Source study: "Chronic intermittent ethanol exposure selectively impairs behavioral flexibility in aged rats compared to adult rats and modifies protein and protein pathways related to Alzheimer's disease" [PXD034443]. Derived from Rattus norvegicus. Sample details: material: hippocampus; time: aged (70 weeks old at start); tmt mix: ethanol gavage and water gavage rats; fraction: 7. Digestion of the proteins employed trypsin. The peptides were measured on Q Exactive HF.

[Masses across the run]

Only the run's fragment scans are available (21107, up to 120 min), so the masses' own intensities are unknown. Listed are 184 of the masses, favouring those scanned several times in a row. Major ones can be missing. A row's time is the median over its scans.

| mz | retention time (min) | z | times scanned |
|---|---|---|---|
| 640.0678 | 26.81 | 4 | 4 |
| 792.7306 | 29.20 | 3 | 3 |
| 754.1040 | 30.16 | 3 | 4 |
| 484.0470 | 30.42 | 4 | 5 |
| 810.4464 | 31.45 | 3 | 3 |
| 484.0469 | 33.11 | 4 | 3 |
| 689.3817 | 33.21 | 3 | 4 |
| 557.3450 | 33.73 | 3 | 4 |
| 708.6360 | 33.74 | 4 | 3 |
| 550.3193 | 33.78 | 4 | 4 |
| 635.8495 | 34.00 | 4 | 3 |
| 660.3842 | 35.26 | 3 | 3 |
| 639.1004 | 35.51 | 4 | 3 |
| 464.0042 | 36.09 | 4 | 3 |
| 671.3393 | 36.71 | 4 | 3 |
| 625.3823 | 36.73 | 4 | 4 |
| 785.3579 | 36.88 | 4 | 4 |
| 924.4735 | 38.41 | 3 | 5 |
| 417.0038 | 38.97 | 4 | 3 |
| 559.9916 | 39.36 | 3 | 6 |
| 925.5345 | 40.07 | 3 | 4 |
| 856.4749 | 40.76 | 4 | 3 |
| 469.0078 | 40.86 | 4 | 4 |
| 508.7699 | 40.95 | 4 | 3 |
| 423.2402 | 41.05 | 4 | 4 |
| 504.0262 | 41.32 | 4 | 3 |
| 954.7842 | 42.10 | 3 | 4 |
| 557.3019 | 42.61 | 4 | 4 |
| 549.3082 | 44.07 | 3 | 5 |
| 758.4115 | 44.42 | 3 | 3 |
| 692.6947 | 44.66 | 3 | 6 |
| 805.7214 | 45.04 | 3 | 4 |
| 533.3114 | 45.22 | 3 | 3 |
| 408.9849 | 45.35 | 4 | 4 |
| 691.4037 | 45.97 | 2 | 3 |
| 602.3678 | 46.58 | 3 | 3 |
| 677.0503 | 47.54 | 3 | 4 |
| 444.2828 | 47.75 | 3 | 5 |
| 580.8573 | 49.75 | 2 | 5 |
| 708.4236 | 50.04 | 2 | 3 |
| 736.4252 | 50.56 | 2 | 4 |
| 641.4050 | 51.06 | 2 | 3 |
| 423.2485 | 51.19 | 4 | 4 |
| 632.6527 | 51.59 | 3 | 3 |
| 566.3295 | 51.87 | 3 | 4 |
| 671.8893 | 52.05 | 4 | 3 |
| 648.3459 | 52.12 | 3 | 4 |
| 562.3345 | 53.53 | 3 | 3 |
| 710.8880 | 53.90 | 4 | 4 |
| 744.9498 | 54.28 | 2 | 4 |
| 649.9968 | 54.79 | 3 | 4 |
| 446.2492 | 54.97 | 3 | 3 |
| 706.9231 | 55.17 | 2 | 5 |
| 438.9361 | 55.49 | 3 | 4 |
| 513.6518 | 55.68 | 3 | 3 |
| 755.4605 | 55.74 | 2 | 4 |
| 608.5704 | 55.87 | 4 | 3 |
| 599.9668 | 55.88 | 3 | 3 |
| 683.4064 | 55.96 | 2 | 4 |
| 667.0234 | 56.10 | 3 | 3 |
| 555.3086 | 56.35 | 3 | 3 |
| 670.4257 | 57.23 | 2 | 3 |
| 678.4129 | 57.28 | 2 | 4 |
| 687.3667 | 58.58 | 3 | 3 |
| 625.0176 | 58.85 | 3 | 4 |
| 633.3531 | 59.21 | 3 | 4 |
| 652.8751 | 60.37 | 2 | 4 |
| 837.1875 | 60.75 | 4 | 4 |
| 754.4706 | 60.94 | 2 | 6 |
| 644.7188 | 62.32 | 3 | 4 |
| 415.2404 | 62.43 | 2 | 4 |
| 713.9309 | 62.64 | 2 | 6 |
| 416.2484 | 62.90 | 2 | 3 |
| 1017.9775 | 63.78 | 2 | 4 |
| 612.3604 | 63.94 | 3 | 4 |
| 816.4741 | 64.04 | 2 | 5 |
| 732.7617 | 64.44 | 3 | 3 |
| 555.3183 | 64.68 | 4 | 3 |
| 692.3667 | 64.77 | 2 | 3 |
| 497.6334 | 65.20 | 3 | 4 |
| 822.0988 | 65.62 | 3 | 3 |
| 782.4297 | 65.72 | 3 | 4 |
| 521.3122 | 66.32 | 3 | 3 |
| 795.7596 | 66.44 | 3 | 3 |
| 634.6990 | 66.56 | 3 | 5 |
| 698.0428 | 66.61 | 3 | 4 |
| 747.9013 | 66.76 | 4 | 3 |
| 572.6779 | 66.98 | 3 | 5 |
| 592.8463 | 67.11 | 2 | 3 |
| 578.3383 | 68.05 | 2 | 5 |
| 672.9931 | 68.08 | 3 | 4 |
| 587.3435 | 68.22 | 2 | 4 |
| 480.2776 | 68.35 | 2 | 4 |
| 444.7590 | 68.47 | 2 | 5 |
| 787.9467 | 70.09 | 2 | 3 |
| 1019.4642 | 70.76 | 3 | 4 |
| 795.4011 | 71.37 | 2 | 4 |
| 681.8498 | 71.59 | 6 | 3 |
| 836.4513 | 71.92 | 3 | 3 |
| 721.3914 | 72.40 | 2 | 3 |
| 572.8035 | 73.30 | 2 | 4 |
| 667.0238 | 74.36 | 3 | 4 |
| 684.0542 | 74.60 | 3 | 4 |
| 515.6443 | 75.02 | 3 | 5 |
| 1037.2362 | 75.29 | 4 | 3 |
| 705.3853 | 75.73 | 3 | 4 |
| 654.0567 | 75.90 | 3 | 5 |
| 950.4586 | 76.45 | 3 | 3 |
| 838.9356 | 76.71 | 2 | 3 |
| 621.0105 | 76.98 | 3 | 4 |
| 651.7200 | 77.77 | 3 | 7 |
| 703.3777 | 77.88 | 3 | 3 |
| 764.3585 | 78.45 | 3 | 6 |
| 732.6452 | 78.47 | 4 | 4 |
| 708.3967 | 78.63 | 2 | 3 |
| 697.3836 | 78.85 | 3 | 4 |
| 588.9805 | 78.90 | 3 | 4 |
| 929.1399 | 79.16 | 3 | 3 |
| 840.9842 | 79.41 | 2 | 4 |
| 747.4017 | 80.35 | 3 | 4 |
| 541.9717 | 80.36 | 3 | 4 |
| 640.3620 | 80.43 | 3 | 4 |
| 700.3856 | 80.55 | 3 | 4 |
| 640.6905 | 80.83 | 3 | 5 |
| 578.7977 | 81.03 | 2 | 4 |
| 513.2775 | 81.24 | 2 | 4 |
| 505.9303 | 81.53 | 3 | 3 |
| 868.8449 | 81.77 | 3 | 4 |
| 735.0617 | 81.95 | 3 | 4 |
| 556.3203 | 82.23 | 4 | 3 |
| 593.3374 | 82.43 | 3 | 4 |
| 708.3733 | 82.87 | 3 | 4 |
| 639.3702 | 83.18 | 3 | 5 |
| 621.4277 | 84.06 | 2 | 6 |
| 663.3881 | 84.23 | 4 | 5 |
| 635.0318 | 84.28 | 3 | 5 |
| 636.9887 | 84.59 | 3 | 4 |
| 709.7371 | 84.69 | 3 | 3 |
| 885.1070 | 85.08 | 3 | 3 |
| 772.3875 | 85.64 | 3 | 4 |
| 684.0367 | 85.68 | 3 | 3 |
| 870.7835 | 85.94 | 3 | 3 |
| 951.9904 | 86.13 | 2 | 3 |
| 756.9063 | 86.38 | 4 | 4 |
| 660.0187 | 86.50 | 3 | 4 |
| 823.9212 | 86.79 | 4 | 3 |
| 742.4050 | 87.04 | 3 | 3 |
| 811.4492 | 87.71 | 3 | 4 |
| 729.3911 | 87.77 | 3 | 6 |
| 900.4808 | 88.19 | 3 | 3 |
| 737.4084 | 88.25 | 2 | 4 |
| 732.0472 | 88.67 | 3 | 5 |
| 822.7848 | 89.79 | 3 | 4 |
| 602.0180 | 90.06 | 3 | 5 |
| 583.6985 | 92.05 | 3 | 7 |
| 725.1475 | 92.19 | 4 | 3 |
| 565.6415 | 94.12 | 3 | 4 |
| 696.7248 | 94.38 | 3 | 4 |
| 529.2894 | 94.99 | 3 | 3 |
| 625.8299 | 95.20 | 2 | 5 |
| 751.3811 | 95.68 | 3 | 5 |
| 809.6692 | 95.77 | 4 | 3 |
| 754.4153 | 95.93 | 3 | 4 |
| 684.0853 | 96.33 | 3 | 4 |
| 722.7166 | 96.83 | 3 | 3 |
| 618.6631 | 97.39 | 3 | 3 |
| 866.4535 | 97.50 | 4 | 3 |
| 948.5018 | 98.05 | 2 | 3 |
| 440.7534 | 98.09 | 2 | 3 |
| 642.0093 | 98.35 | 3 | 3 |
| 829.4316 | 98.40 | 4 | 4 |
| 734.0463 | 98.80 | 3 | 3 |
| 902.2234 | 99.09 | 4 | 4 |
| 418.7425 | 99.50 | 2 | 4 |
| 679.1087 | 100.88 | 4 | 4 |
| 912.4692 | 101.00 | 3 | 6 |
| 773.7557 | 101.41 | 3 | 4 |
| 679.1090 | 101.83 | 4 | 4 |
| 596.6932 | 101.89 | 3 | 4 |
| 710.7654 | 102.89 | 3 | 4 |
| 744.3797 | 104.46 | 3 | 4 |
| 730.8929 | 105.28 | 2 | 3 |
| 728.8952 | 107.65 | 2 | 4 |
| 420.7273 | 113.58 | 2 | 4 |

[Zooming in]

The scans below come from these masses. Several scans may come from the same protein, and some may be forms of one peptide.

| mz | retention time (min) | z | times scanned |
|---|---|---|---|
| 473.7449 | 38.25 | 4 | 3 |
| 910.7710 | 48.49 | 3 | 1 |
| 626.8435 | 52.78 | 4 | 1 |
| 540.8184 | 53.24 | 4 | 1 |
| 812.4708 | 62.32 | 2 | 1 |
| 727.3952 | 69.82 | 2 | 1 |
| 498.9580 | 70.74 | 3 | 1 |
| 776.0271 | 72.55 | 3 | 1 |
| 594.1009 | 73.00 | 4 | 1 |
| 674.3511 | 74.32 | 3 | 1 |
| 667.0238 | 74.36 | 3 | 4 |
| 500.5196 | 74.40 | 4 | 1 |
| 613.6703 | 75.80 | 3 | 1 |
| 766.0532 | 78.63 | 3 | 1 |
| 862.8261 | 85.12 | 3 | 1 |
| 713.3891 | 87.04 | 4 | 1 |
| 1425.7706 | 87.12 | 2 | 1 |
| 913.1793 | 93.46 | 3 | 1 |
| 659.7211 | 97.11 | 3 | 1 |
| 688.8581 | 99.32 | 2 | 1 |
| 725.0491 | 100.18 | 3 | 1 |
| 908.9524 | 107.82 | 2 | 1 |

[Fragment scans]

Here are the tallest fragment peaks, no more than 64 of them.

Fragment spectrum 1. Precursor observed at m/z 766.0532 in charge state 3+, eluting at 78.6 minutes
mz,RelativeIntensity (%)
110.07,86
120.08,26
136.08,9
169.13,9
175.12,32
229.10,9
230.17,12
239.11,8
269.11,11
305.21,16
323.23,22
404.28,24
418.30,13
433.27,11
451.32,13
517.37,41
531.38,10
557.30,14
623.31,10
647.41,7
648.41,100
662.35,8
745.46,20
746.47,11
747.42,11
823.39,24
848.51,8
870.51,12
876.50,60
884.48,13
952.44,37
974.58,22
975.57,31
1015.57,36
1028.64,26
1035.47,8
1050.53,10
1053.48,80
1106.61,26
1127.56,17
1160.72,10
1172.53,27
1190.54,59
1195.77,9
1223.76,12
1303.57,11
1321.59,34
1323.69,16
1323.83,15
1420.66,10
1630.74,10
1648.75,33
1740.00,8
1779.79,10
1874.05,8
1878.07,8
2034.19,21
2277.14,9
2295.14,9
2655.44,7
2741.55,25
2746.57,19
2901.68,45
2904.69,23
Top candidate: [TMTpro]-VIMPMVMHTEAEDVSFR
P(correct): 0.99
From: Neurexin-3 (Nrxn3, Q07310)
Fragment annotation: 648.41 b3; 110.07 immonium H; 1053.48 y9; 876.50 b5; 1190.54 y10; 517.37 b2; 952.44 y8; 1321.59 y11; 1648.75 y14; 175.12 y1; 975.57 b6; 1172.53 y10-H2O; 1106.61 b7; 120.08 immonium F; 823.39 y7; 404.28 b1; 745.46 b4; 305.21 intact tag; 269.11 internal MH; 1303.57 y11-H2O; 623.31 y5; 1420.66 y12; 1779.79 y15; 1630.74 y14-H2O; 229.10 internal MP; 239.11 internal HT; 848.51 a5; 1035.47 y9-H2O

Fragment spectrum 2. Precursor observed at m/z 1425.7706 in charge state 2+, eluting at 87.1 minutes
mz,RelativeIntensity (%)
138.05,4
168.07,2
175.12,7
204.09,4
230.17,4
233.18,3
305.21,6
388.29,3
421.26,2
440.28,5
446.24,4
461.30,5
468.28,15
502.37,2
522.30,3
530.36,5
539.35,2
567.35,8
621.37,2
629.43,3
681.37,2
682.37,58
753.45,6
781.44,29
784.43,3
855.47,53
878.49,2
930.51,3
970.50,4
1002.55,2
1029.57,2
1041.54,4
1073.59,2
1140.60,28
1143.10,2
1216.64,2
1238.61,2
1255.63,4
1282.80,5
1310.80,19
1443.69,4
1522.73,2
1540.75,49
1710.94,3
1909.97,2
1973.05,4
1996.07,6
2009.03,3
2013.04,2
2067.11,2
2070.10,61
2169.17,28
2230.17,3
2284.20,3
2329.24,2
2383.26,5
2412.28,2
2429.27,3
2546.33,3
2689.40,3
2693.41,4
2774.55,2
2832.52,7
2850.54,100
Top candidate: [TMTpro]-YVDVPK[TMTpro]PGMDVADAYVTFVR
P(correct): 0.99
From: Calcium-dependent secretion activator 1 (Cadps, Q62717)
Fragment annotation: 2850.54 precursor; 2070.10 y16; 682.37 b3; 855.47 y7; 1540.75 y14; 781.44 b4; 2169.17 y17; 1140.60 y10; 1310.80 b6; 468.28 b1; 567.35 b2; 175.12 y1; 305.21 intact tag; 1996.07 b13; 753.45 a4; 440.28 a1; 530.36 internal PK[TMTpro]; 1282.80 a6; 2383.26 y19; 1973.05 y15; 1255.63 y11; 1041.54 y9; 970.50 y8; 1443.69 y13; 522.30 y4; 930.51 internal PK[TMTpro]PGMD; 629.43 internal VPK[TMTpro]; 2230.17 b15; 1710.94 b10; 2284.20 y18; 784.43 y6; 621.37 y5; 878.49 b5; 1522.73 y14-H2O; 539.35 a2; 2067.11 b14; 421.26 y3; 502.37 internal PK[TMTpro]-CO; 2329.24 b16; 2412.28 b17-H2O; 1238.61 y11-NH3

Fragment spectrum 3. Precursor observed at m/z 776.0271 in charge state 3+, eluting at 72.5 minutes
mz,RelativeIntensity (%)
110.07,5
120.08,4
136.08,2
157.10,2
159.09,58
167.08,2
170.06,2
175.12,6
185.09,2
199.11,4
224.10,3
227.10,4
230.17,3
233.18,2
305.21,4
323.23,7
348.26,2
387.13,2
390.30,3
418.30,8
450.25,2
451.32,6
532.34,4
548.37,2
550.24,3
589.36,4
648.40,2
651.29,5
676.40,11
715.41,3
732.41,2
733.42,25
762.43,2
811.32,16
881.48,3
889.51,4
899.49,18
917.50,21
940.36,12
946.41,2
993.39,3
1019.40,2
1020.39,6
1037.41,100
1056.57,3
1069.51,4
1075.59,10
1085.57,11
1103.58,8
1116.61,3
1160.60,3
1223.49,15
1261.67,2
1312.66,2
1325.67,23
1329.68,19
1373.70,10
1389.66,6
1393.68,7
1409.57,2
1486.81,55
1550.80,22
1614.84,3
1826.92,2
Top candidate: [TMTpro]-LNGSGPSWWPEC[Carbamidomethyl]TC[Carbamidomethyl]TNR
P(correct): 0.99
From: Disks large homolog 3 (Dlg3, Q62936)
Fragment annotation: 1037.41 y8; 159.09 immonium W; 733.42 b5; 917.50 b7; 899.49 b7-H2O; 811.32 y6; 1223.49 y9; 940.36 y7; 676.40 b4; 1085.57 b8-H2O; 1075.59 a8; 418.30 b1; 1103.58 b8; 175.12 y1; 1020.39 y8-NH3; 651.29 y5; 305.21 intact tag; 532.34 b2; 889.51 a7; 227.10 internal PE; 199.11 internal PE-CO; 589.36 b3; 390.30 a1; 550.24 y4; 715.41 b5-H2O; 1019.40 y8-H2O; 1409.57 y10; 648.40 a4; 157.10 internal PS-CO; 167.08 internal PS-H2O; 387.13 internal PEC[Carbamidomethyl]; 185.09 internal PS

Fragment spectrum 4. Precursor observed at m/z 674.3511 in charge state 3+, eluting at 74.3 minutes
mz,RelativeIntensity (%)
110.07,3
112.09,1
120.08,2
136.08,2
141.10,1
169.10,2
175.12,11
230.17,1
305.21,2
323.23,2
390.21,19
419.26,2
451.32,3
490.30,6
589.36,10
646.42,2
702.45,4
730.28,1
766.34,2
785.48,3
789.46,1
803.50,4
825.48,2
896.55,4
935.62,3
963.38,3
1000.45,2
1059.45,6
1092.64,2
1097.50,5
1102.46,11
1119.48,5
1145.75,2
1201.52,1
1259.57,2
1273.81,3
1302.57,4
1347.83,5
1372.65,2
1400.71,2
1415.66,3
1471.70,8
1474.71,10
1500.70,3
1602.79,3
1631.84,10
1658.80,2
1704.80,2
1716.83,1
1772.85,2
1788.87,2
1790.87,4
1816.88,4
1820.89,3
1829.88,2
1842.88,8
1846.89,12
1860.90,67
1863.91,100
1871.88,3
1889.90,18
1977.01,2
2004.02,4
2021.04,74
Top candidate: unknown

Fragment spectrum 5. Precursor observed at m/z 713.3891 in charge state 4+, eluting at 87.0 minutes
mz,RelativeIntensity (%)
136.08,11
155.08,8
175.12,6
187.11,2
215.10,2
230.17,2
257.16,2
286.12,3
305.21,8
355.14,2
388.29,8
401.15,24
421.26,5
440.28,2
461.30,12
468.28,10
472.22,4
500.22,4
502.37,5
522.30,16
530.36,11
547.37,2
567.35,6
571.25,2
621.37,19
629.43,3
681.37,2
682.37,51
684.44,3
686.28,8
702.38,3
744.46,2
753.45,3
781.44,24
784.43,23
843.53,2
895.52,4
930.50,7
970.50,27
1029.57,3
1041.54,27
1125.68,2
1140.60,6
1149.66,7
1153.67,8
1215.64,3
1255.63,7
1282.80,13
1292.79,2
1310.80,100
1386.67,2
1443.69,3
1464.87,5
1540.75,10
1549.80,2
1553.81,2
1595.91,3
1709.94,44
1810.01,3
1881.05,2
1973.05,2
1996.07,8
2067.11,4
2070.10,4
The same neutral mass as scan 2, at another charge and at about the same time. Recurring here: that scan's y8, y9, y10, y11, y13, y14, y15 and y16.
Top candidate: [TMTpro]-YVDVPK[TMTpro]PGMDVADAYVTFVR
P(correct): 0.99
From: Calcium-dependent secretion activator 1 (Cadps, Q62717)
Fragment annotation: 1310.80 b6; 682.37 b3; 1041.54 y9; 970.50 y8; 781.44 b4; 401.15 internal PGMD; 784.43 y6; 621.37 y5; 522.30 y4; 1282.80 a6; 136.08 immonium Y; 530.36 internal PK[TMTpro]; 1540.75 y14; 468.28 b1; 1996.07 b13; 155.08 internal PG; 305.21 intact tag; 930.50 internal PK[TMTpro]PGMD; 1255.63 y11; 175.12 y1; 1140.60 y10; 567.35 b2; 1464.87 b8; 502.37 internal PK[TMTpro]-CO; 421.26 y3; 2070.10 y16; 2067.11 b14; 500.22 internal PGMDV; 1810.01 b11; 1443.69 y13; 684.44 internal PK[TMTpro]PG; 286.12 internal PGM; 1215.64 b17 2+; 629.43 internal VPK[TMTpro]; 753.45 a4; 1595.91 b9; 1292.79 b6-H2O; 257.16 y2-NH3; 571.25 internal PGMDVA; 187.11 internal VD-CO; 440.28 a1; 1973.05 y15; 1881.05 b12; 744.46 internal DVPK[TMTpro]; 215.10 internal VD; 1386.67 y12

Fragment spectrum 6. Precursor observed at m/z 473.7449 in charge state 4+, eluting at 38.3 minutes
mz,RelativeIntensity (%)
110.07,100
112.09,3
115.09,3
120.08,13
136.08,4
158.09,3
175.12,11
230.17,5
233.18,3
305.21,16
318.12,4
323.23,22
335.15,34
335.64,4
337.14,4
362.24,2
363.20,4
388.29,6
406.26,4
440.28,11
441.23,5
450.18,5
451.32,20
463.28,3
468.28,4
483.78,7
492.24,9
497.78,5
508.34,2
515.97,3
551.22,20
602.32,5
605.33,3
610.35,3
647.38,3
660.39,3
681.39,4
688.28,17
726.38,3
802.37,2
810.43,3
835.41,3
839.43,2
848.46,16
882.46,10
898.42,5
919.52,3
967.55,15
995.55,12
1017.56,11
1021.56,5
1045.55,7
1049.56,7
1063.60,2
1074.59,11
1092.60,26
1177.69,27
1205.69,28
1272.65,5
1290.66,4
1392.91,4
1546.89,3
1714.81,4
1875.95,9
Top candidate: [TMTpro]-YRPC[Carbamidomethyl]LPLHTDC[Carbamidomethyl]R
P(correct): 0.99
From: Vacuolar protein sorting 13 homolog C (Vps13c, A0A8I5ZMR7)
Fragment annotation: 110.07 immonium H; 335.15 y2; 551.22 y4; 688.28 y5; 305.21 intact tag; 175.12 y1; 440.28 a1; 898.42 y7; 441.23 b4 2+; 497.78 b5 2+; 450.18 y3; 136.08 immonium Y; 468.28 b1; 335.64 y5-H2O 2+; 318.12 y2-NH3; 158.09 y1-NH3; 112.09 immonium R-NH3

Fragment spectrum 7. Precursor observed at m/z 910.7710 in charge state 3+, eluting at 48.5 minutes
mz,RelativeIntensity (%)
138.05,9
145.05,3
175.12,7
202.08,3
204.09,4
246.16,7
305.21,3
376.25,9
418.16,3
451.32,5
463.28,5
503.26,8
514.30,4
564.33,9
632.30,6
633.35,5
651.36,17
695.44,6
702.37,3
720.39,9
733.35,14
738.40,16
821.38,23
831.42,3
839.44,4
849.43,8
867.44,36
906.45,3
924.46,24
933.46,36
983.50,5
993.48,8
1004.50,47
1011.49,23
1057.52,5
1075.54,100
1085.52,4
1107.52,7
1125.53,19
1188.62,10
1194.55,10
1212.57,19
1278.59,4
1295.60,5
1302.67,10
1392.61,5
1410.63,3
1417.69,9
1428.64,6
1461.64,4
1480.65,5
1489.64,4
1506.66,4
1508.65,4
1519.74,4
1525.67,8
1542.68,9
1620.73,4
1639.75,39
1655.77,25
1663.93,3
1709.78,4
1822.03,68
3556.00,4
Top candidate: [TMTpro]-ASTSSEGSNSTDNIAALSTEQEAR
P(correct): 0.99
From: NHS-like 2 (Nhsl2, A0ABK0LAX7)
Fragment annotation: 1075.54 y10; 1004.50 y9; 933.46 y8; 867.44 b6; 1655.77 b14; 924.46 b7; 1011.49 b8; 1212.57 b10; 1125.53 b9; 651.36 b4; 738.40 b5; 733.35 y6; 1188.62 y11; 1194.55 b10-H2O; 1302.67 y12; 564.33 b3; 1417.69 y13; 376.25 b1; 1542.68 b13; 720.39 b5-H2O; 849.43 b6-H2O; 993.48 b8-H2O; 503.26 y4; 1525.67 b13-NH3; 246.16 y2; 175.12 y1; 1107.52 b9-H2O; 632.30 y5; 1428.64 b12; 1057.52 y10-H2O; 463.28 b2; 983.50 a8; 1295.60 b11-H2O; 633.35 b4-H2O; 1709.78 b15-NH3; 839.44 a6; 202.08 internal SN; 1410.63 b12-H2O; 418.16 internal NSTD; 906.45 b7-H2O; 305.21 intact tag

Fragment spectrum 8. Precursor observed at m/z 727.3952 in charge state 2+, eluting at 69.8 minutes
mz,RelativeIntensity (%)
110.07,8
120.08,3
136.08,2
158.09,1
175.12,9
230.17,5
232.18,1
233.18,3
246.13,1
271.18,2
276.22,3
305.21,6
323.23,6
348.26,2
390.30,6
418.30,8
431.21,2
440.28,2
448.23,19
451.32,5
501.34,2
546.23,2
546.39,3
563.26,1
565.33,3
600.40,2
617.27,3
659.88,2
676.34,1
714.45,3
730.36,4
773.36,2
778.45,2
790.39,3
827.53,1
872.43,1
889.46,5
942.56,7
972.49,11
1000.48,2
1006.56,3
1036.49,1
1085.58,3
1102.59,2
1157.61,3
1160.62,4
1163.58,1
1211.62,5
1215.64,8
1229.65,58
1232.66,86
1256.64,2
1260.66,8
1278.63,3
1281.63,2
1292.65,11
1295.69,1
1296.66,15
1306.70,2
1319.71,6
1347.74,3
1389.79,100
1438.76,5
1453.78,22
Top candidate: [TMTpro]-LM[Oxidation]VNLDC[Carbamidomethyl]IR
P(correct): 0.90
From: Neurexin-3 (Nrxn3, Q07310)
Fragment annotation: 1453.78 precursor; 448.23 y3; 972.49 y8-CH4SO; 175.12 y1; 418.30 b1; 942.56 b6-CH4SO; 390.30 a1; 305.21 intact tag; 889.46 y7; 790.39 y6; 714.45 b4-CH4SO; 1006.56 b6; 565.33 b2; 501.34 b2-CH4SO; 1102.59 b7-CH4SO; 778.45 b4; 773.36 y6-NH3; 546.23 y4-NH3; 600.40 b3-CH4SO; 271.18 y2-NH3; 431.21 y3-NH3; 563.26 y4; 158.09 y1-NH3; 827.53 b5-CH4SO; 872.43 y7-NH3; 676.34 y5; 1036.49 y8

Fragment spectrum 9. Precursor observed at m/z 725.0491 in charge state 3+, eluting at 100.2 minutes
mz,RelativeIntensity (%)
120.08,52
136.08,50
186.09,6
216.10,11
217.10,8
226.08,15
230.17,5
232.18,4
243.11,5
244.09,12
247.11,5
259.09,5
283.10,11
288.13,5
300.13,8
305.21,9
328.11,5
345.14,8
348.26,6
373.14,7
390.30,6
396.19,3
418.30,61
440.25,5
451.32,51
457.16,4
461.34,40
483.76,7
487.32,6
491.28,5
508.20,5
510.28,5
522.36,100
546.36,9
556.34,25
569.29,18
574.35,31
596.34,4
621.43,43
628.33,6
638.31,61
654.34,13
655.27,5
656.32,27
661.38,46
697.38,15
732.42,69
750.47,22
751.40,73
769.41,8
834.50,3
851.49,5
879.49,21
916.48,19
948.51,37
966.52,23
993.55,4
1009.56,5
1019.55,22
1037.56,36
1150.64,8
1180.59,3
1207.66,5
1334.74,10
Top candidate: [TMTpro]-LC[Trioxidation]SLFYTNEEVAK[TMTpro]
P(correct): 0.90
From: Matrin-3 (Matr3, P43244)
Fragment annotation: 522.36 y2; 751.40 b4-H2O; 418.30 b1; 638.31 b3-H2O; 120.08 immonium F; 451.32 y1; 136.08 immonium Y; 621.43 y3; 656.32 b3; 750.47 y4; 916.48 b5; 569.29 b2; 226.08 internal NE-H2O; 244.09 internal NE; 216.10 internal TN; 305.21 intact tag; 345.14 internal TNE; 769.41 b4; 373.14 internal NEE; 390.30 a1; 628.33 a3; 259.09 internal EE; 508.20 internal YTNE; 993.55 y6; 1180.59 b7

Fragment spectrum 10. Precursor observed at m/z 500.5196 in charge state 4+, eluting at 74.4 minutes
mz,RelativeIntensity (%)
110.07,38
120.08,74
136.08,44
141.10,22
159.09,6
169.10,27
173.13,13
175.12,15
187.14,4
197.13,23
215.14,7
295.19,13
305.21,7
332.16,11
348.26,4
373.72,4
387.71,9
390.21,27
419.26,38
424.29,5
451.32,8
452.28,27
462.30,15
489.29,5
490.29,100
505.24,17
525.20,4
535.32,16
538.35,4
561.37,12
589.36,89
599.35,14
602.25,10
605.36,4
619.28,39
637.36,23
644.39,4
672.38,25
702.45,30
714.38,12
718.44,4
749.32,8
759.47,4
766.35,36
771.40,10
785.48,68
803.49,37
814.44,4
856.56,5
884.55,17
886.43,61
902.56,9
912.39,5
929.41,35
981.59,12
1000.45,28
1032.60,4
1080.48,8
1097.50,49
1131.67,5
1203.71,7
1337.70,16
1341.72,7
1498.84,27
Top candidate: [TMTpro]-NAVITVPAYFNDSQR
P(correct): 0.99
From: Stress-70 protein, mitochondrial (Hspa9, P48721) (or a close relative)
Fragment annotation: 490.29 b2; 589.36 b3; 120.08 immonium F; 785.48 b5-H2O; 1097.50 y9; 136.08 immonium Y; 619.28 y5; 419.26 b1; 803.49 b5; 766.35 y6; 929.41 y7; 702.45 b4; 1000.45 y8; 169.10 internal PA; 390.21 y3; 197.13 internal VP; 141.10 internal PA-CO; 505.24 y4; 884.55 b6-H2O; 462.30 a2; 175.12 y1; 561.37 a3; 332.16 internal PAY; 602.25 y5-NH3; 902.56 b6; 749.32 y6-NH3; 1080.48 y9-NH3; 305.21 intact tag; 215.14 internal IT; 912.39 y7-NH3; 187.14 internal IT-CO

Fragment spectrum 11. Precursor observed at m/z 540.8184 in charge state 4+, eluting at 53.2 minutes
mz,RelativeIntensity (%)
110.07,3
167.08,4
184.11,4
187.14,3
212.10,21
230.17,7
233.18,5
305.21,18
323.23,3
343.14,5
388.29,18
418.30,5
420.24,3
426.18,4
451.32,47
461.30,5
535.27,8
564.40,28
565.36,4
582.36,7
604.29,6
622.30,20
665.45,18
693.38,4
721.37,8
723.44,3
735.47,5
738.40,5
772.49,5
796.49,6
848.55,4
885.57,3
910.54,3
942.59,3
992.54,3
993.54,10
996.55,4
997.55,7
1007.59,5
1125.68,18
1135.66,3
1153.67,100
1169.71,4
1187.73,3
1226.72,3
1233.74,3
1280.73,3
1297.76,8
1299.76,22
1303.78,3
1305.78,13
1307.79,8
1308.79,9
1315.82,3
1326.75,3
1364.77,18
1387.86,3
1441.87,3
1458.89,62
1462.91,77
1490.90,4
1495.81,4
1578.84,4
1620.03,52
Top candidate: [TMTpro]-DDSVK[TMTpro]PNMTLK[TMTpro]
P(correct): 0.99
From: Vacuolar protein sorting 13 homolog C (Vps13c, A0A8I5ZMR7)
Fragment annotation: 1153.67 b5; 451.32 y1; 564.40 y2; 622.30 b3; 305.21 intact tag; 1364.77 b7; 665.45 y3; 1125.68 a5; 535.27 b2; 721.37 b4; 604.29 b3-H2O; 796.49 y4; 1007.59 y6; 343.14 internal PNM; 693.38 a4; 1578.84 b9-H2O; 1495.81 b8; 420.24 b1; 910.54 y5; 1135.66 b5-H2O

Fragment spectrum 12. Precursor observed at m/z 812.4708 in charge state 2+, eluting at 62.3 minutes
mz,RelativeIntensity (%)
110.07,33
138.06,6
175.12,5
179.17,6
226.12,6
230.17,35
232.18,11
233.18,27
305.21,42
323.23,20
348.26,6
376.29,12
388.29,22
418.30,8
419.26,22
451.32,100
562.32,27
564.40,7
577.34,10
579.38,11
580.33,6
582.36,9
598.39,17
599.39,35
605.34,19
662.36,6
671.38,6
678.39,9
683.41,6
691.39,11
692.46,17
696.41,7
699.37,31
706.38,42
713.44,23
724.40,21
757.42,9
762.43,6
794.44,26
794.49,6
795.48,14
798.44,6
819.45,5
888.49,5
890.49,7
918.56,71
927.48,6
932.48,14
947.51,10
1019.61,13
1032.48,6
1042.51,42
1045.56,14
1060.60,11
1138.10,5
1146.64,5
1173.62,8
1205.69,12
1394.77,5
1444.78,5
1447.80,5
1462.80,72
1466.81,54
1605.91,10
Top candidate: [TMTpro]-NWTPELQK[TMTpro]
P(correct): 0.99
From: Calpain-7 (Capn7, Q499T5)
Fragment annotation: 451.32 y1; 918.56 y5; 305.21 intact tag; 706.38 b3; 419.26 b1; 605.34 b2; 692.46 y3; 932.48 b5; 1045.56 b6; 1019.61 y6; 1205.69 y7; 579.38 y2; 577.34 a2; 678.39 a3; 1173.62 b7

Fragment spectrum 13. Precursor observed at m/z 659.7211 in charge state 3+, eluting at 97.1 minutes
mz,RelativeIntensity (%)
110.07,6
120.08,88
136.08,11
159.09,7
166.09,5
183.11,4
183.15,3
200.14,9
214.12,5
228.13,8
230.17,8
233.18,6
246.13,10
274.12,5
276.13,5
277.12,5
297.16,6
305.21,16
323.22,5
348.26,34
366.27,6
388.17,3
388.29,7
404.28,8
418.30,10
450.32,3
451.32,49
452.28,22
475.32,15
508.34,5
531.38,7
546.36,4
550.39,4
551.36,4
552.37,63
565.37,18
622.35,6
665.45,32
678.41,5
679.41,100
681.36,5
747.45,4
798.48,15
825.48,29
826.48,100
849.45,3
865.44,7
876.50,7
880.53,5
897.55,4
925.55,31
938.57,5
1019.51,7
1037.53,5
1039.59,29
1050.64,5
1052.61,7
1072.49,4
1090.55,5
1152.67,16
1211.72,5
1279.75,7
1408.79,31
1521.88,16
Top candidate: [TMTpro]-FINFVNLC[Carbamidomethyl]LTK[TMTpro]
P(correct): 0.99
From: mitogen-activated protein kinase kinase (Map2k4, A0A8I5ZS39)
Fragment annotation: 679.41 b3; 826.48 b4; 120.08 immonium F; 552.37 y2; 451.32 y1; 665.45 y3; 925.55 b5; 1039.59 b6; 825.48 y4; 452.28 b1; 565.37 b2; 1152.67 b7; 305.21 intact tag; 798.48 a4; 246.13 internal LC[Carbamidomethyl]-CO; 200.14 internal IN-CO; 228.13 internal IN; 1052.61 y6; 274.12 internal LC[Carbamidomethyl]; 214.12 internal VN; 938.57 y5; 897.55 a5; 388.17 internal NLC[Carbamidomethyl]

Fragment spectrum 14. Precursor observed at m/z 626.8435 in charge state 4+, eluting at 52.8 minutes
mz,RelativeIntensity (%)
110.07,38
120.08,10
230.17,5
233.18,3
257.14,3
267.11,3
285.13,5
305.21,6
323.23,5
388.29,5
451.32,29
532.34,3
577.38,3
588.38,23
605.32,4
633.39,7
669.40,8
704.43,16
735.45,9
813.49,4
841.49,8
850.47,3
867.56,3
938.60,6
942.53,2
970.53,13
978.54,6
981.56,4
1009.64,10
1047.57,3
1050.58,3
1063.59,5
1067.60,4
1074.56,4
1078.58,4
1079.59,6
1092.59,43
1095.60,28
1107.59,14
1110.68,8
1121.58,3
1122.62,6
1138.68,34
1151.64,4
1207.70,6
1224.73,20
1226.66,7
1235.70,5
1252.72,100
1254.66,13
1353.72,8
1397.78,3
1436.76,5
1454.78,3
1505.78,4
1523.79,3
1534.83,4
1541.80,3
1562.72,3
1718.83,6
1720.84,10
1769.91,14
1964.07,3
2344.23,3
Top candidate: [TMTpro]-TLNAHEHFVTSLDFHK[TMTpro]
P(correct): 0.99
From: Platelet-activating factor acetylhydrolase IB subunit alpha (Pafah1b1, P63004)
Fragment annotation: 110.07 immonium H; 451.32 y1; 588.38 y2; 704.43 b4; 1107.59 b7; 1769.91 b13; 970.53 b6; 1254.66 b8; 120.08 immonium F; 735.45 y3; 841.49 b5; 1353.72 b9; 1226.66 a8; 633.39 b3; 305.21 intact tag; 1079.59 a7; 1436.76 b10-H2O; 813.49 a5; 1151.64 y7; 1534.83 y10; 1523.79 b11-H2O; 1050.58 y6; 1397.78 y9; 1541.80 b11; 850.47 y4; 1454.78 b10; 942.53 a6

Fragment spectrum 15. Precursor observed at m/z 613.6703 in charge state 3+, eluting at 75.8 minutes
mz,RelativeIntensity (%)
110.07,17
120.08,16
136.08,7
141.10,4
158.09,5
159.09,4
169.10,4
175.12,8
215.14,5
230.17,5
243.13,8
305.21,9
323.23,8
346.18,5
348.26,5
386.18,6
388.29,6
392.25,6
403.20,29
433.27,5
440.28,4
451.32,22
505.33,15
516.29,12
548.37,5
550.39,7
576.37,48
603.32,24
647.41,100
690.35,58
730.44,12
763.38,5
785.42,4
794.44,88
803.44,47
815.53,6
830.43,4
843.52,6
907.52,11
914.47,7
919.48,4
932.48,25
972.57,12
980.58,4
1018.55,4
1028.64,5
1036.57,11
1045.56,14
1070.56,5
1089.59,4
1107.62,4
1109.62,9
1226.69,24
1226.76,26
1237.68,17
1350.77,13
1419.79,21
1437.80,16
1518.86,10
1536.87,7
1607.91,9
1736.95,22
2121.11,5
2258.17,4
Top candidate: [TMTpro]-SIAAM[Oxidation]LELSSIGGGGR
P(correct): 0.99
From: Caskin-1 (Caskin1, Q8VHK2)
Fragment annotation: 647.41 b4; 794.44 b5; 690.35 y8; 576.37 b3; 803.44 y9; 403.20 y5; 932.48 y10; 603.32 y7; 505.33 b2; 1045.56 y11; 730.44 b5-CH4SO; 972.57 b7-CH4SO; 516.29 y6; 1036.57 b7; 907.52 b6; 305.21 intact tag; 243.13 internal LE; 175.12 y1; 914.47 y10-H2O; 843.52 b6-CH4SO; 392.25 b1; 386.18 y5-NH3; 158.09 y1-NH3; 346.18 y4; 548.37 a3; 215.14 internal LE-CO; 1018.55 b7-H2O; 785.42 y9-H2O

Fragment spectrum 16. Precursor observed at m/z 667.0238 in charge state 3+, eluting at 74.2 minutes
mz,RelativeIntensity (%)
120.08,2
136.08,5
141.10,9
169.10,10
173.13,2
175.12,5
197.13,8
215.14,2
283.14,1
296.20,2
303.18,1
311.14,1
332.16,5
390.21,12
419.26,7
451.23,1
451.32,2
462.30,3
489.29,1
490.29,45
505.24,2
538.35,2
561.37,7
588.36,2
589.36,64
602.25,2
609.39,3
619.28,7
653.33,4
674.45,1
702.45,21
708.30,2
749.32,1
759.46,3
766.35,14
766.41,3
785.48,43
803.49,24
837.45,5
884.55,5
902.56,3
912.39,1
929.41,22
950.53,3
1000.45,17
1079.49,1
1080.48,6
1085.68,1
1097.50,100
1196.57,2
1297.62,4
Same neutral mass as scan 10, in a different charge state and at about the same time. Shared peaks include that scan's y1, y3, y4, y5, y6, y7, y8 and y9.
Top candidate: [TMTpro]-NAVITVPAYFNDSQR
P(correct): 0.99
From: Stress-70 protein, mitochondrial (Hspa9, P48721) (or a close relative)
Fragment annotation: 1097.50 y9; 589.36 b3; 490.29 b2; 785.48 b5-H2O; 803.49 b5; 929.41 y7; 702.45 b4; 1000.45 y8; 766.35 y6; 390.21 y3; 169.10 internal PA; 141.10 internal PA-CO; 197.13 internal VP; 419.26 b1; 619.28 y5; 561.37 a3; 1080.48 y9-NH3; 884.55 b6-H2O; 332.16 internal PAY; 175.12 y1; 136.08 immonium Y; 1297.62 y11; 902.56 b6; 462.30 a2; 1196.57 y10; 505.24 y4; 602.25 y5-NH3; 120.08 immonium F; 215.14 internal IT; 708.30 internal PAYFND; 283.14 internal YF-CO; 1079.49 y9-H2O; 749.32 y6-NH3; 674.45 a4; 912.39 y7-NH3; 303.18 y2; 311.14 internal YF

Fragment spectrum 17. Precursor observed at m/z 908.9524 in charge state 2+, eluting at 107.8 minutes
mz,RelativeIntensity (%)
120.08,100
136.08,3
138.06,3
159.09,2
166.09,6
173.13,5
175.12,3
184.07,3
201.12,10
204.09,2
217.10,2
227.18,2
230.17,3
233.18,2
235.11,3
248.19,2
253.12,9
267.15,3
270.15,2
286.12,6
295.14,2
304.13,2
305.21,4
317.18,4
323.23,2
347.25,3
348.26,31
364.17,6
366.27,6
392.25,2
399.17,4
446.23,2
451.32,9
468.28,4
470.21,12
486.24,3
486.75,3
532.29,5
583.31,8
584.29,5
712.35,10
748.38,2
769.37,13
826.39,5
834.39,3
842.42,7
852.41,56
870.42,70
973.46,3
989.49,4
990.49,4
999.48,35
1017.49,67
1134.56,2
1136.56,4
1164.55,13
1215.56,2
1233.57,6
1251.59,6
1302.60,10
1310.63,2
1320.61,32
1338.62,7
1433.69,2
Top candidate: [TMTpro]-YDEGTFFSSILSF
P(correct): 0.99
From: a variant or close relative of Calcium-dependent secretion activator 1 (Cadps, Q62717)
Fragment annotation: 120.08 immonium F; 870.42 b5; 1017.49 b6; 852.41 b5-H2O; 999.48 b6-H2O; 1320.61 b9-H2O; 769.37 b4; 1164.55 b7; 712.35 b3; 201.12 internal SI; 253.12 y2; 583.31 b2; 842.42 a5; 1338.62 b9; 166.09 y1; 1251.59 b8; 1233.57 b8-H2O; 173.13 internal SI-CO; 468.28 b1; 990.49 a6 isotope; 989.49 a6; 305.21 intact tag; 1136.56 a7; 267.15 internal FF-CO; 235.11 y2-H2O; 136.08 immonium Y; 1310.63 a9; 295.14 internal FF; 1433.69 b10-H2O; 227.18 internal IL

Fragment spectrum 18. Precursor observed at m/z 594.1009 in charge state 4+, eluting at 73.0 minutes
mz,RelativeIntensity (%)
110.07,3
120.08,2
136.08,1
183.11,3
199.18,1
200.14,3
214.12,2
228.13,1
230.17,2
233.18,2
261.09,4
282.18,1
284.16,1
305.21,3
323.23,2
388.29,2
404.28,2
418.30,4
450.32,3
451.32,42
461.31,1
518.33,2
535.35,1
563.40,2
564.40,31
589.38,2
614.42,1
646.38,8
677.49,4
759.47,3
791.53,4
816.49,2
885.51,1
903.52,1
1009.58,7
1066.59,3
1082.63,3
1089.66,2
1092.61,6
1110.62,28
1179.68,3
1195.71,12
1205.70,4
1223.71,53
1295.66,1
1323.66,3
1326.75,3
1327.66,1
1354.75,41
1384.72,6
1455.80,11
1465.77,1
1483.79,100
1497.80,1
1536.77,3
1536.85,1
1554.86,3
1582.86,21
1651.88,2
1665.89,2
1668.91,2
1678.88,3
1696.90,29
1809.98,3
Top candidate: [TMTpro]-RQPPPETIMEVNLLK[TMTpro]
P(correct): 0.99
From: Disks large homolog 3 (Dlg3, Q62936)
Fragment annotation: 1483.79 b10; 1223.71 b8; 451.32 y1; 1354.75 b9; 564.40 y2; 1696.90 b12; 1110.62 b7; 1582.86 b11; 1195.71 a8; 1455.80 a10; 1009.58 b6; 1092.61 b7-H2O; 1205.70 b8-H2O; 791.53 y4; 677.49 y3; 261.09 internal ME; 200.14 internal NL-CO; 305.21 intact tag; 1326.75 a9; 1082.63 a7; 1809.98 b13; 1678.88 b12-H2O; 1554.86 a11; 214.12 internal VN; 1668.91 a12; 589.38 b2; 1465.77 b10-H2O; 228.13 internal NL

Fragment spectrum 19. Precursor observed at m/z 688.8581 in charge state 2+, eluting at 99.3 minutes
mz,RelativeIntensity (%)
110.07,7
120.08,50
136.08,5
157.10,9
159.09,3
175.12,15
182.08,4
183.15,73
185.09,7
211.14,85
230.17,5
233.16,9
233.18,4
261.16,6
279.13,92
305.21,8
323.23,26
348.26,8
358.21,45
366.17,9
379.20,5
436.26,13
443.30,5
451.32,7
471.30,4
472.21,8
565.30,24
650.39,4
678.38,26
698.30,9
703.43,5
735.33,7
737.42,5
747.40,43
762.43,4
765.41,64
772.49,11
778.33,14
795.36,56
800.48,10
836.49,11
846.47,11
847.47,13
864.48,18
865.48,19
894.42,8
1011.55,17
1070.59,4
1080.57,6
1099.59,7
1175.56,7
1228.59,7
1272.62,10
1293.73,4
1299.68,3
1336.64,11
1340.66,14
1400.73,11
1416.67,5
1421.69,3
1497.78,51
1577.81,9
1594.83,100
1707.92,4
Top candidate: [TMTpro]-MELSVFSPY
P(correct): 0.99
From: Vacuolar protein sorting 13 homolog C (Vps13c, A0A8I5ZMR7)
Fragment annotation: 279.13 y2; 765.41 b4; 120.08 immonium F; 747.40 b4-H2O; 678.38 b3; 565.30 b2; 865.48 b5 isotope; 864.48 b5; 1011.55 b6; 436.26 b1; 846.47 b5-H2O; 836.49 a5; 366.17 y3; 305.21 intact tag; 1080.57 b7-H2O; 136.08 immonium Y; 737.42 a4; 650.39 a3; 182.08 y1

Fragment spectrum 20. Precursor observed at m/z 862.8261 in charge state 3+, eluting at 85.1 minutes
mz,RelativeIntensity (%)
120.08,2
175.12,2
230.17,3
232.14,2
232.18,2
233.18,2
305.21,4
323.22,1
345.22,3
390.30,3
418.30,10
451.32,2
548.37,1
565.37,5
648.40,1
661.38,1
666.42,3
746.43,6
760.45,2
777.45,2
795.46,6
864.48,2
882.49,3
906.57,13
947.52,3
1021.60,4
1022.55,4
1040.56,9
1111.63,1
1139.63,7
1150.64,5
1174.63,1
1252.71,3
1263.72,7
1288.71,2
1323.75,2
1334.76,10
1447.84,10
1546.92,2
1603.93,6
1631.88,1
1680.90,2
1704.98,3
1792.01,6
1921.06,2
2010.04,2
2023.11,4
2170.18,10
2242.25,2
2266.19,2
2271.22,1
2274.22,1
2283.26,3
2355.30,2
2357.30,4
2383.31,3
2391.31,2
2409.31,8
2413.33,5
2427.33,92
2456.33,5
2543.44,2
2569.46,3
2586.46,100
Top candidate: [TMTpro]-LFTESTGVLALEDK[TMTpro]ELGR
P(correct): 0.99
From: Calcium-dependent secretion activator 1 (Cadps, Q62717)
Fragment annotation: 2586.46 precursor; 906.57 y5; 1334.76 y9; 418.30 b1; 1447.84 y10; 1040.56 b7; 1139.63 b8; 1263.72 y8; 795.46 b4; 1792.01 y14; 1603.93 y12; 1150.64 y7; 565.37 b2; 1022.55 b7-H2O; 1021.60 y6; 305.21 intact tag; 1704.98 y13; 666.42 b3; 390.30 a1; 345.22 y3; 882.49 b5; 1252.71 b9; 175.12 y1; 864.48 b5-H2O; 777.45 b4-H2O; 1546.92 y11; 1921.06 y15; 2242.25 b15; 1323.75 b10; 120.08 immonium F; 1680.90 b13; 232.14 y2; 648.40 b3-H2O; 1111.63 a8

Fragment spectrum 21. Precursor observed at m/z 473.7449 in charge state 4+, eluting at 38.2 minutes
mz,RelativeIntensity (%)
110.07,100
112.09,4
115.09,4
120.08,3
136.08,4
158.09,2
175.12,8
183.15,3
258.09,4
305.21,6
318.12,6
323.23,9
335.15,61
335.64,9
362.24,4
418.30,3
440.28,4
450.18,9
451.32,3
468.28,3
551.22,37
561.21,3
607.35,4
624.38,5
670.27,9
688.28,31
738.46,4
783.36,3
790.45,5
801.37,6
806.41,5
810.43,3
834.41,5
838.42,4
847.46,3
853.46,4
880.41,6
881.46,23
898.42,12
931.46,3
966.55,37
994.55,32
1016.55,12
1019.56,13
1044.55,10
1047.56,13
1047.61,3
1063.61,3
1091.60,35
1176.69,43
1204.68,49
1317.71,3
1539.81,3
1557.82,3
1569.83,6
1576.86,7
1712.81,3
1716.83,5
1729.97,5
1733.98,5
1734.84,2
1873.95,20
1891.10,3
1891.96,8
Same precursor as scan 6 and at about the same time. Recurring here: that scan's b1, y1, y2, y3, y4, y5 and y7.
Top candidate: [TMTpro]-YRPC[Carbamidomethyl]LPLHTDC[Carbamidomethyl]R
P(correct): 0.99
From: Vacuolar protein sorting 13 homolog C (Vps13c, A0A8I5ZMR7)
Fragment annotation: 110.07 immonium H; 335.15 y2; 1204.68 b7; 1176.69 a7; 966.55 a5; 551.22 y4; 1091.60 b6; 994.55 b5; 688.28 y5; 881.46 b4; 898.42 y7; 670.27 y5-H2O; 450.18 y3; 335.64 y5-H2O 2+; 1891.96 precursor; 175.12 y1; 880.41 y7-H2O; 801.37 y6; 318.12 y2-NH3; 305.21 intact tag; 624.38 b2; 607.35 b2-NH3; 440.28 a1; 853.46 a4; 136.08 immonium Y; 258.09 internal PC[Carbamidomethyl]; 112.09 immonium R-NH3; 1063.61 a6; 1539.81 b10-H2O; 468.28 b1; 783.36 y6-H2O; 1557.82 b10; 158.09 y1-NH3

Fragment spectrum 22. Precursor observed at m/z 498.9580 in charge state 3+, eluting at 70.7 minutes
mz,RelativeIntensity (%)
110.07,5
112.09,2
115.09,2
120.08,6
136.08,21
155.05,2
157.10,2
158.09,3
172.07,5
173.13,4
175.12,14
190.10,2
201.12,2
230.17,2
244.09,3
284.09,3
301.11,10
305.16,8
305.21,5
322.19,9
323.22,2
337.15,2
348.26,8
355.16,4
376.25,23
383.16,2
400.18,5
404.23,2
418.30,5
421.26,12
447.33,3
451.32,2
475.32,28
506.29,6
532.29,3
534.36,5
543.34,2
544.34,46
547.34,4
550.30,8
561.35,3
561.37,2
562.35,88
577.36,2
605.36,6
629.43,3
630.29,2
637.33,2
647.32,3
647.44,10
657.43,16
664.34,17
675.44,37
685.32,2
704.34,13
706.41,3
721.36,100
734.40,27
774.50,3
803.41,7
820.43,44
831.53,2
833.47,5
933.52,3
Top candidate: [TMTpro]-AVSIVGNEVFR
P(correct): 0.99
From: Vacuolar protein sorting 13 homolog C (Vps13c, A0A8I5ZMR7)
Fragment annotation: 721.36 y6; 562.35 b3; 544.34 b3-H2O; 820.43 y7; 675.44 b4; 475.32 b2; 376.25 b1; 664.34 y5; 657.43 b4-H2O; 175.12 y1; 704.34 y6-NH3; 421.26 y3; 647.44 a4; 301.11 internal GNE; 322.19 y2; 550.30 y4; 305.16 y2-NH3; 348.26 a1; 803.41 y7-NH3; 120.08 immonium F; 172.07 internal GN; 534.36 a3; 305.21 intact tag; 400.18 internal VGNE; 173.13 internal SI-CO; 158.09 y1-NH3; 647.32 y5-NH3; 447.33 a2; 244.09 internal NE; 933.52 y8; 532.29 y4-H2O; 774.50 b5; 157.10 internal VG; 112.09 immonium R-NH3; 201.12 internal SI; 404.23 y3-NH3; 831.53 b6

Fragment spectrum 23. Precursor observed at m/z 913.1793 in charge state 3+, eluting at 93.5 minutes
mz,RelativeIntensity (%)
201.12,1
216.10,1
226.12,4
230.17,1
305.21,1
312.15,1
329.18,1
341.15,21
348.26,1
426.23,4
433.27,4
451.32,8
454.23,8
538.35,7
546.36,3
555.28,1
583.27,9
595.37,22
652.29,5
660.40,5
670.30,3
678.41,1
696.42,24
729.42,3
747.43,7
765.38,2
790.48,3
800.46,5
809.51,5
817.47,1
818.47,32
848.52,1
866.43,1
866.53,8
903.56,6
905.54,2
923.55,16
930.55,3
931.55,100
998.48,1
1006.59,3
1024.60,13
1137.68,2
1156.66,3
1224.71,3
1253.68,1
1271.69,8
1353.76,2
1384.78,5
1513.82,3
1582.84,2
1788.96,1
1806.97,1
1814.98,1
Top candidate: [TMTpro]-QLNSALPQDIESLTGGLTGSK[TMTpro]
P(correct): 0.99
From: PTPRF interacting protein alpha 2 (Ppfia2, A0A8I6AM56)
Fragment annotation: 931.55 b6; 818.47 b5; 696.42 y4; 595.37 y3; 341.15 internal PQD; 923.55 y7; 1024.60 y8; 583.27 internal PQDIE; 1271.69 b9; 866.53 y6; 451.32 y1; 454.23 internal LPQD; 747.43 b4; 538.35 y2; 903.56 a6; 800.46 b5-H2O; 809.51 y5; 1384.78 b10; 660.40 b3; 226.12 internal PQ; 433.27 b1; 1156.66 b8; 1513.82 b11; 670.30 internal PQDIES; 729.42 b4-H2O; 790.48 a5; 1224.71 y10; 546.36 b2; 1006.59 y8-H2O; 1137.68 y9; 1353.76 y11; 905.54 y7-H2O; 1582.84 b12-H2O; 678.41 y4-H2O; 329.18 internal LTGG; 305.21 intact tag; 1806.97 y15; 201.12 internal SL; 1814.98 b14; 1253.68 b9-H2O; 1788.96 y15-H2O; 216.10 internal TGG; 848.52 y6-H2O

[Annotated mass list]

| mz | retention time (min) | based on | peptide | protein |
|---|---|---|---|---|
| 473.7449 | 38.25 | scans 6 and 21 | [TMTpro]-YRPC[Carbamidomethyl]LPLHTDC[Carbamidomethyl]R | Vps13c |
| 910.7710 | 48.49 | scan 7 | [TMTpro]-ASTSSEGSNSTDNIAALSTEQEAR | Nhsl2 |
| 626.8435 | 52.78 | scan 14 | [TMTpro]-TLNAHEHFVTSLDFHK[TMTpro] | Pafah1b1 |
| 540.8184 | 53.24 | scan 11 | [TMTpro]-DDSVK[TMTpro]PNMTLK[TMTpro] | Vps13c |
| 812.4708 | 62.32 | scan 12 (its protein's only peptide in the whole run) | [TMTpro]-NWTPELQK[TMTpro] | Capn7 (rests on one peptide) |
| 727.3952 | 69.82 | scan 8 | [TMTpro]-LM[Oxidation]VNLDC[Carbamidomethyl]IR | Nrxn3 |
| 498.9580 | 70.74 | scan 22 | [TMTpro]-AVSIVGNEVFR | Vps13c |
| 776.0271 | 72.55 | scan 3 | [TMTpro]-LNGSGPSWWPEC[Carbamidomethyl]TC[Carbamidomethyl]TNR | Dlg3 |
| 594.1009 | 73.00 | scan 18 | [TMTpro]-RQPPPETIMEVNLLK[TMTpro] | Dlg3 |
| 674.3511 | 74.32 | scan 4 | not assigned | - |
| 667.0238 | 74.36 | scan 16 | [TMTpro]-NAVITVPAYFNDSQR | Hspa9 (or a close relative) |
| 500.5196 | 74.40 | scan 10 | [TMTpro]-NAVITVPAYFNDSQR | Hspa9 (or a close relative) |
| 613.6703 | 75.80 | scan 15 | [TMTpro]-SIAAM[Oxidation]LELSSIGGGGR | Caskin1 |
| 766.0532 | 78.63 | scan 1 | [TMTpro]-VIMPMVMHTEAEDVSFR | Nrxn3 |
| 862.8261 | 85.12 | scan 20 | [TMTpro]-LFTESTGVLALEDK[TMTpro]ELGR | Cadps |
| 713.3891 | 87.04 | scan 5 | [TMTpro]-YVDVPK[TMTpro]PGMDVADAYVTFVR | Cadps |
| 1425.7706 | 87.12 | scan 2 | [TMTpro]-YVDVPK[TMTpro]PGMDVADAYVTFVR | Cadps |
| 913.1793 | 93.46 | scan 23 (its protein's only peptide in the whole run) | [TMTpro]-QLNSALPQDIESLTGGLTGSK[TMTpro] | Ppfia2 (rests on one peptide) |
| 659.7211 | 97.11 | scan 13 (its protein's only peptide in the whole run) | [TMTpro]-FINFVNLC[Carbamidomethyl]LTK[TMTpro] | Map2k4 (rests on one peptide) |
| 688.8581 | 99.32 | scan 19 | [TMTpro]-MELSVFSPY | Vps13c |
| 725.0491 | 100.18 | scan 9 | [TMTpro]-LC[Trioxidation]SLFYTNEEVAK[TMTpro] | Matr3 |
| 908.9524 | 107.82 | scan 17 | [TMTpro]-YDEGTFFSSILSF | a variant or close relative of Cadps |

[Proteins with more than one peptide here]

- Scans 1 and 8: 2 peptides of Neurexin-3 (Nrxn3, Q07310). These scans cover residues 700-716 and 749-757 of its 1578 residues.
- Scans 2, 5, 17 and 20: 3 peptides of Calcium-dependent secretion activator 1 (Cadps, Q62717) or of its close relatives.
- Scans 3 and 18: 2 peptides of Disks large homolog 3 (Dlg3, Q62936). These scans cover residues 98-114 and 235-249 of its 849 residues.
- Scans 6, 11, 19, 21 and 22: 4 peptides of Vacuolar protein sorting 13 homolog C (Vps13c, A0A8I5ZMR7). These scans cover residues 337-348, 1121-1131, 2068-2078 and 2736-2744 of its 3718 residues.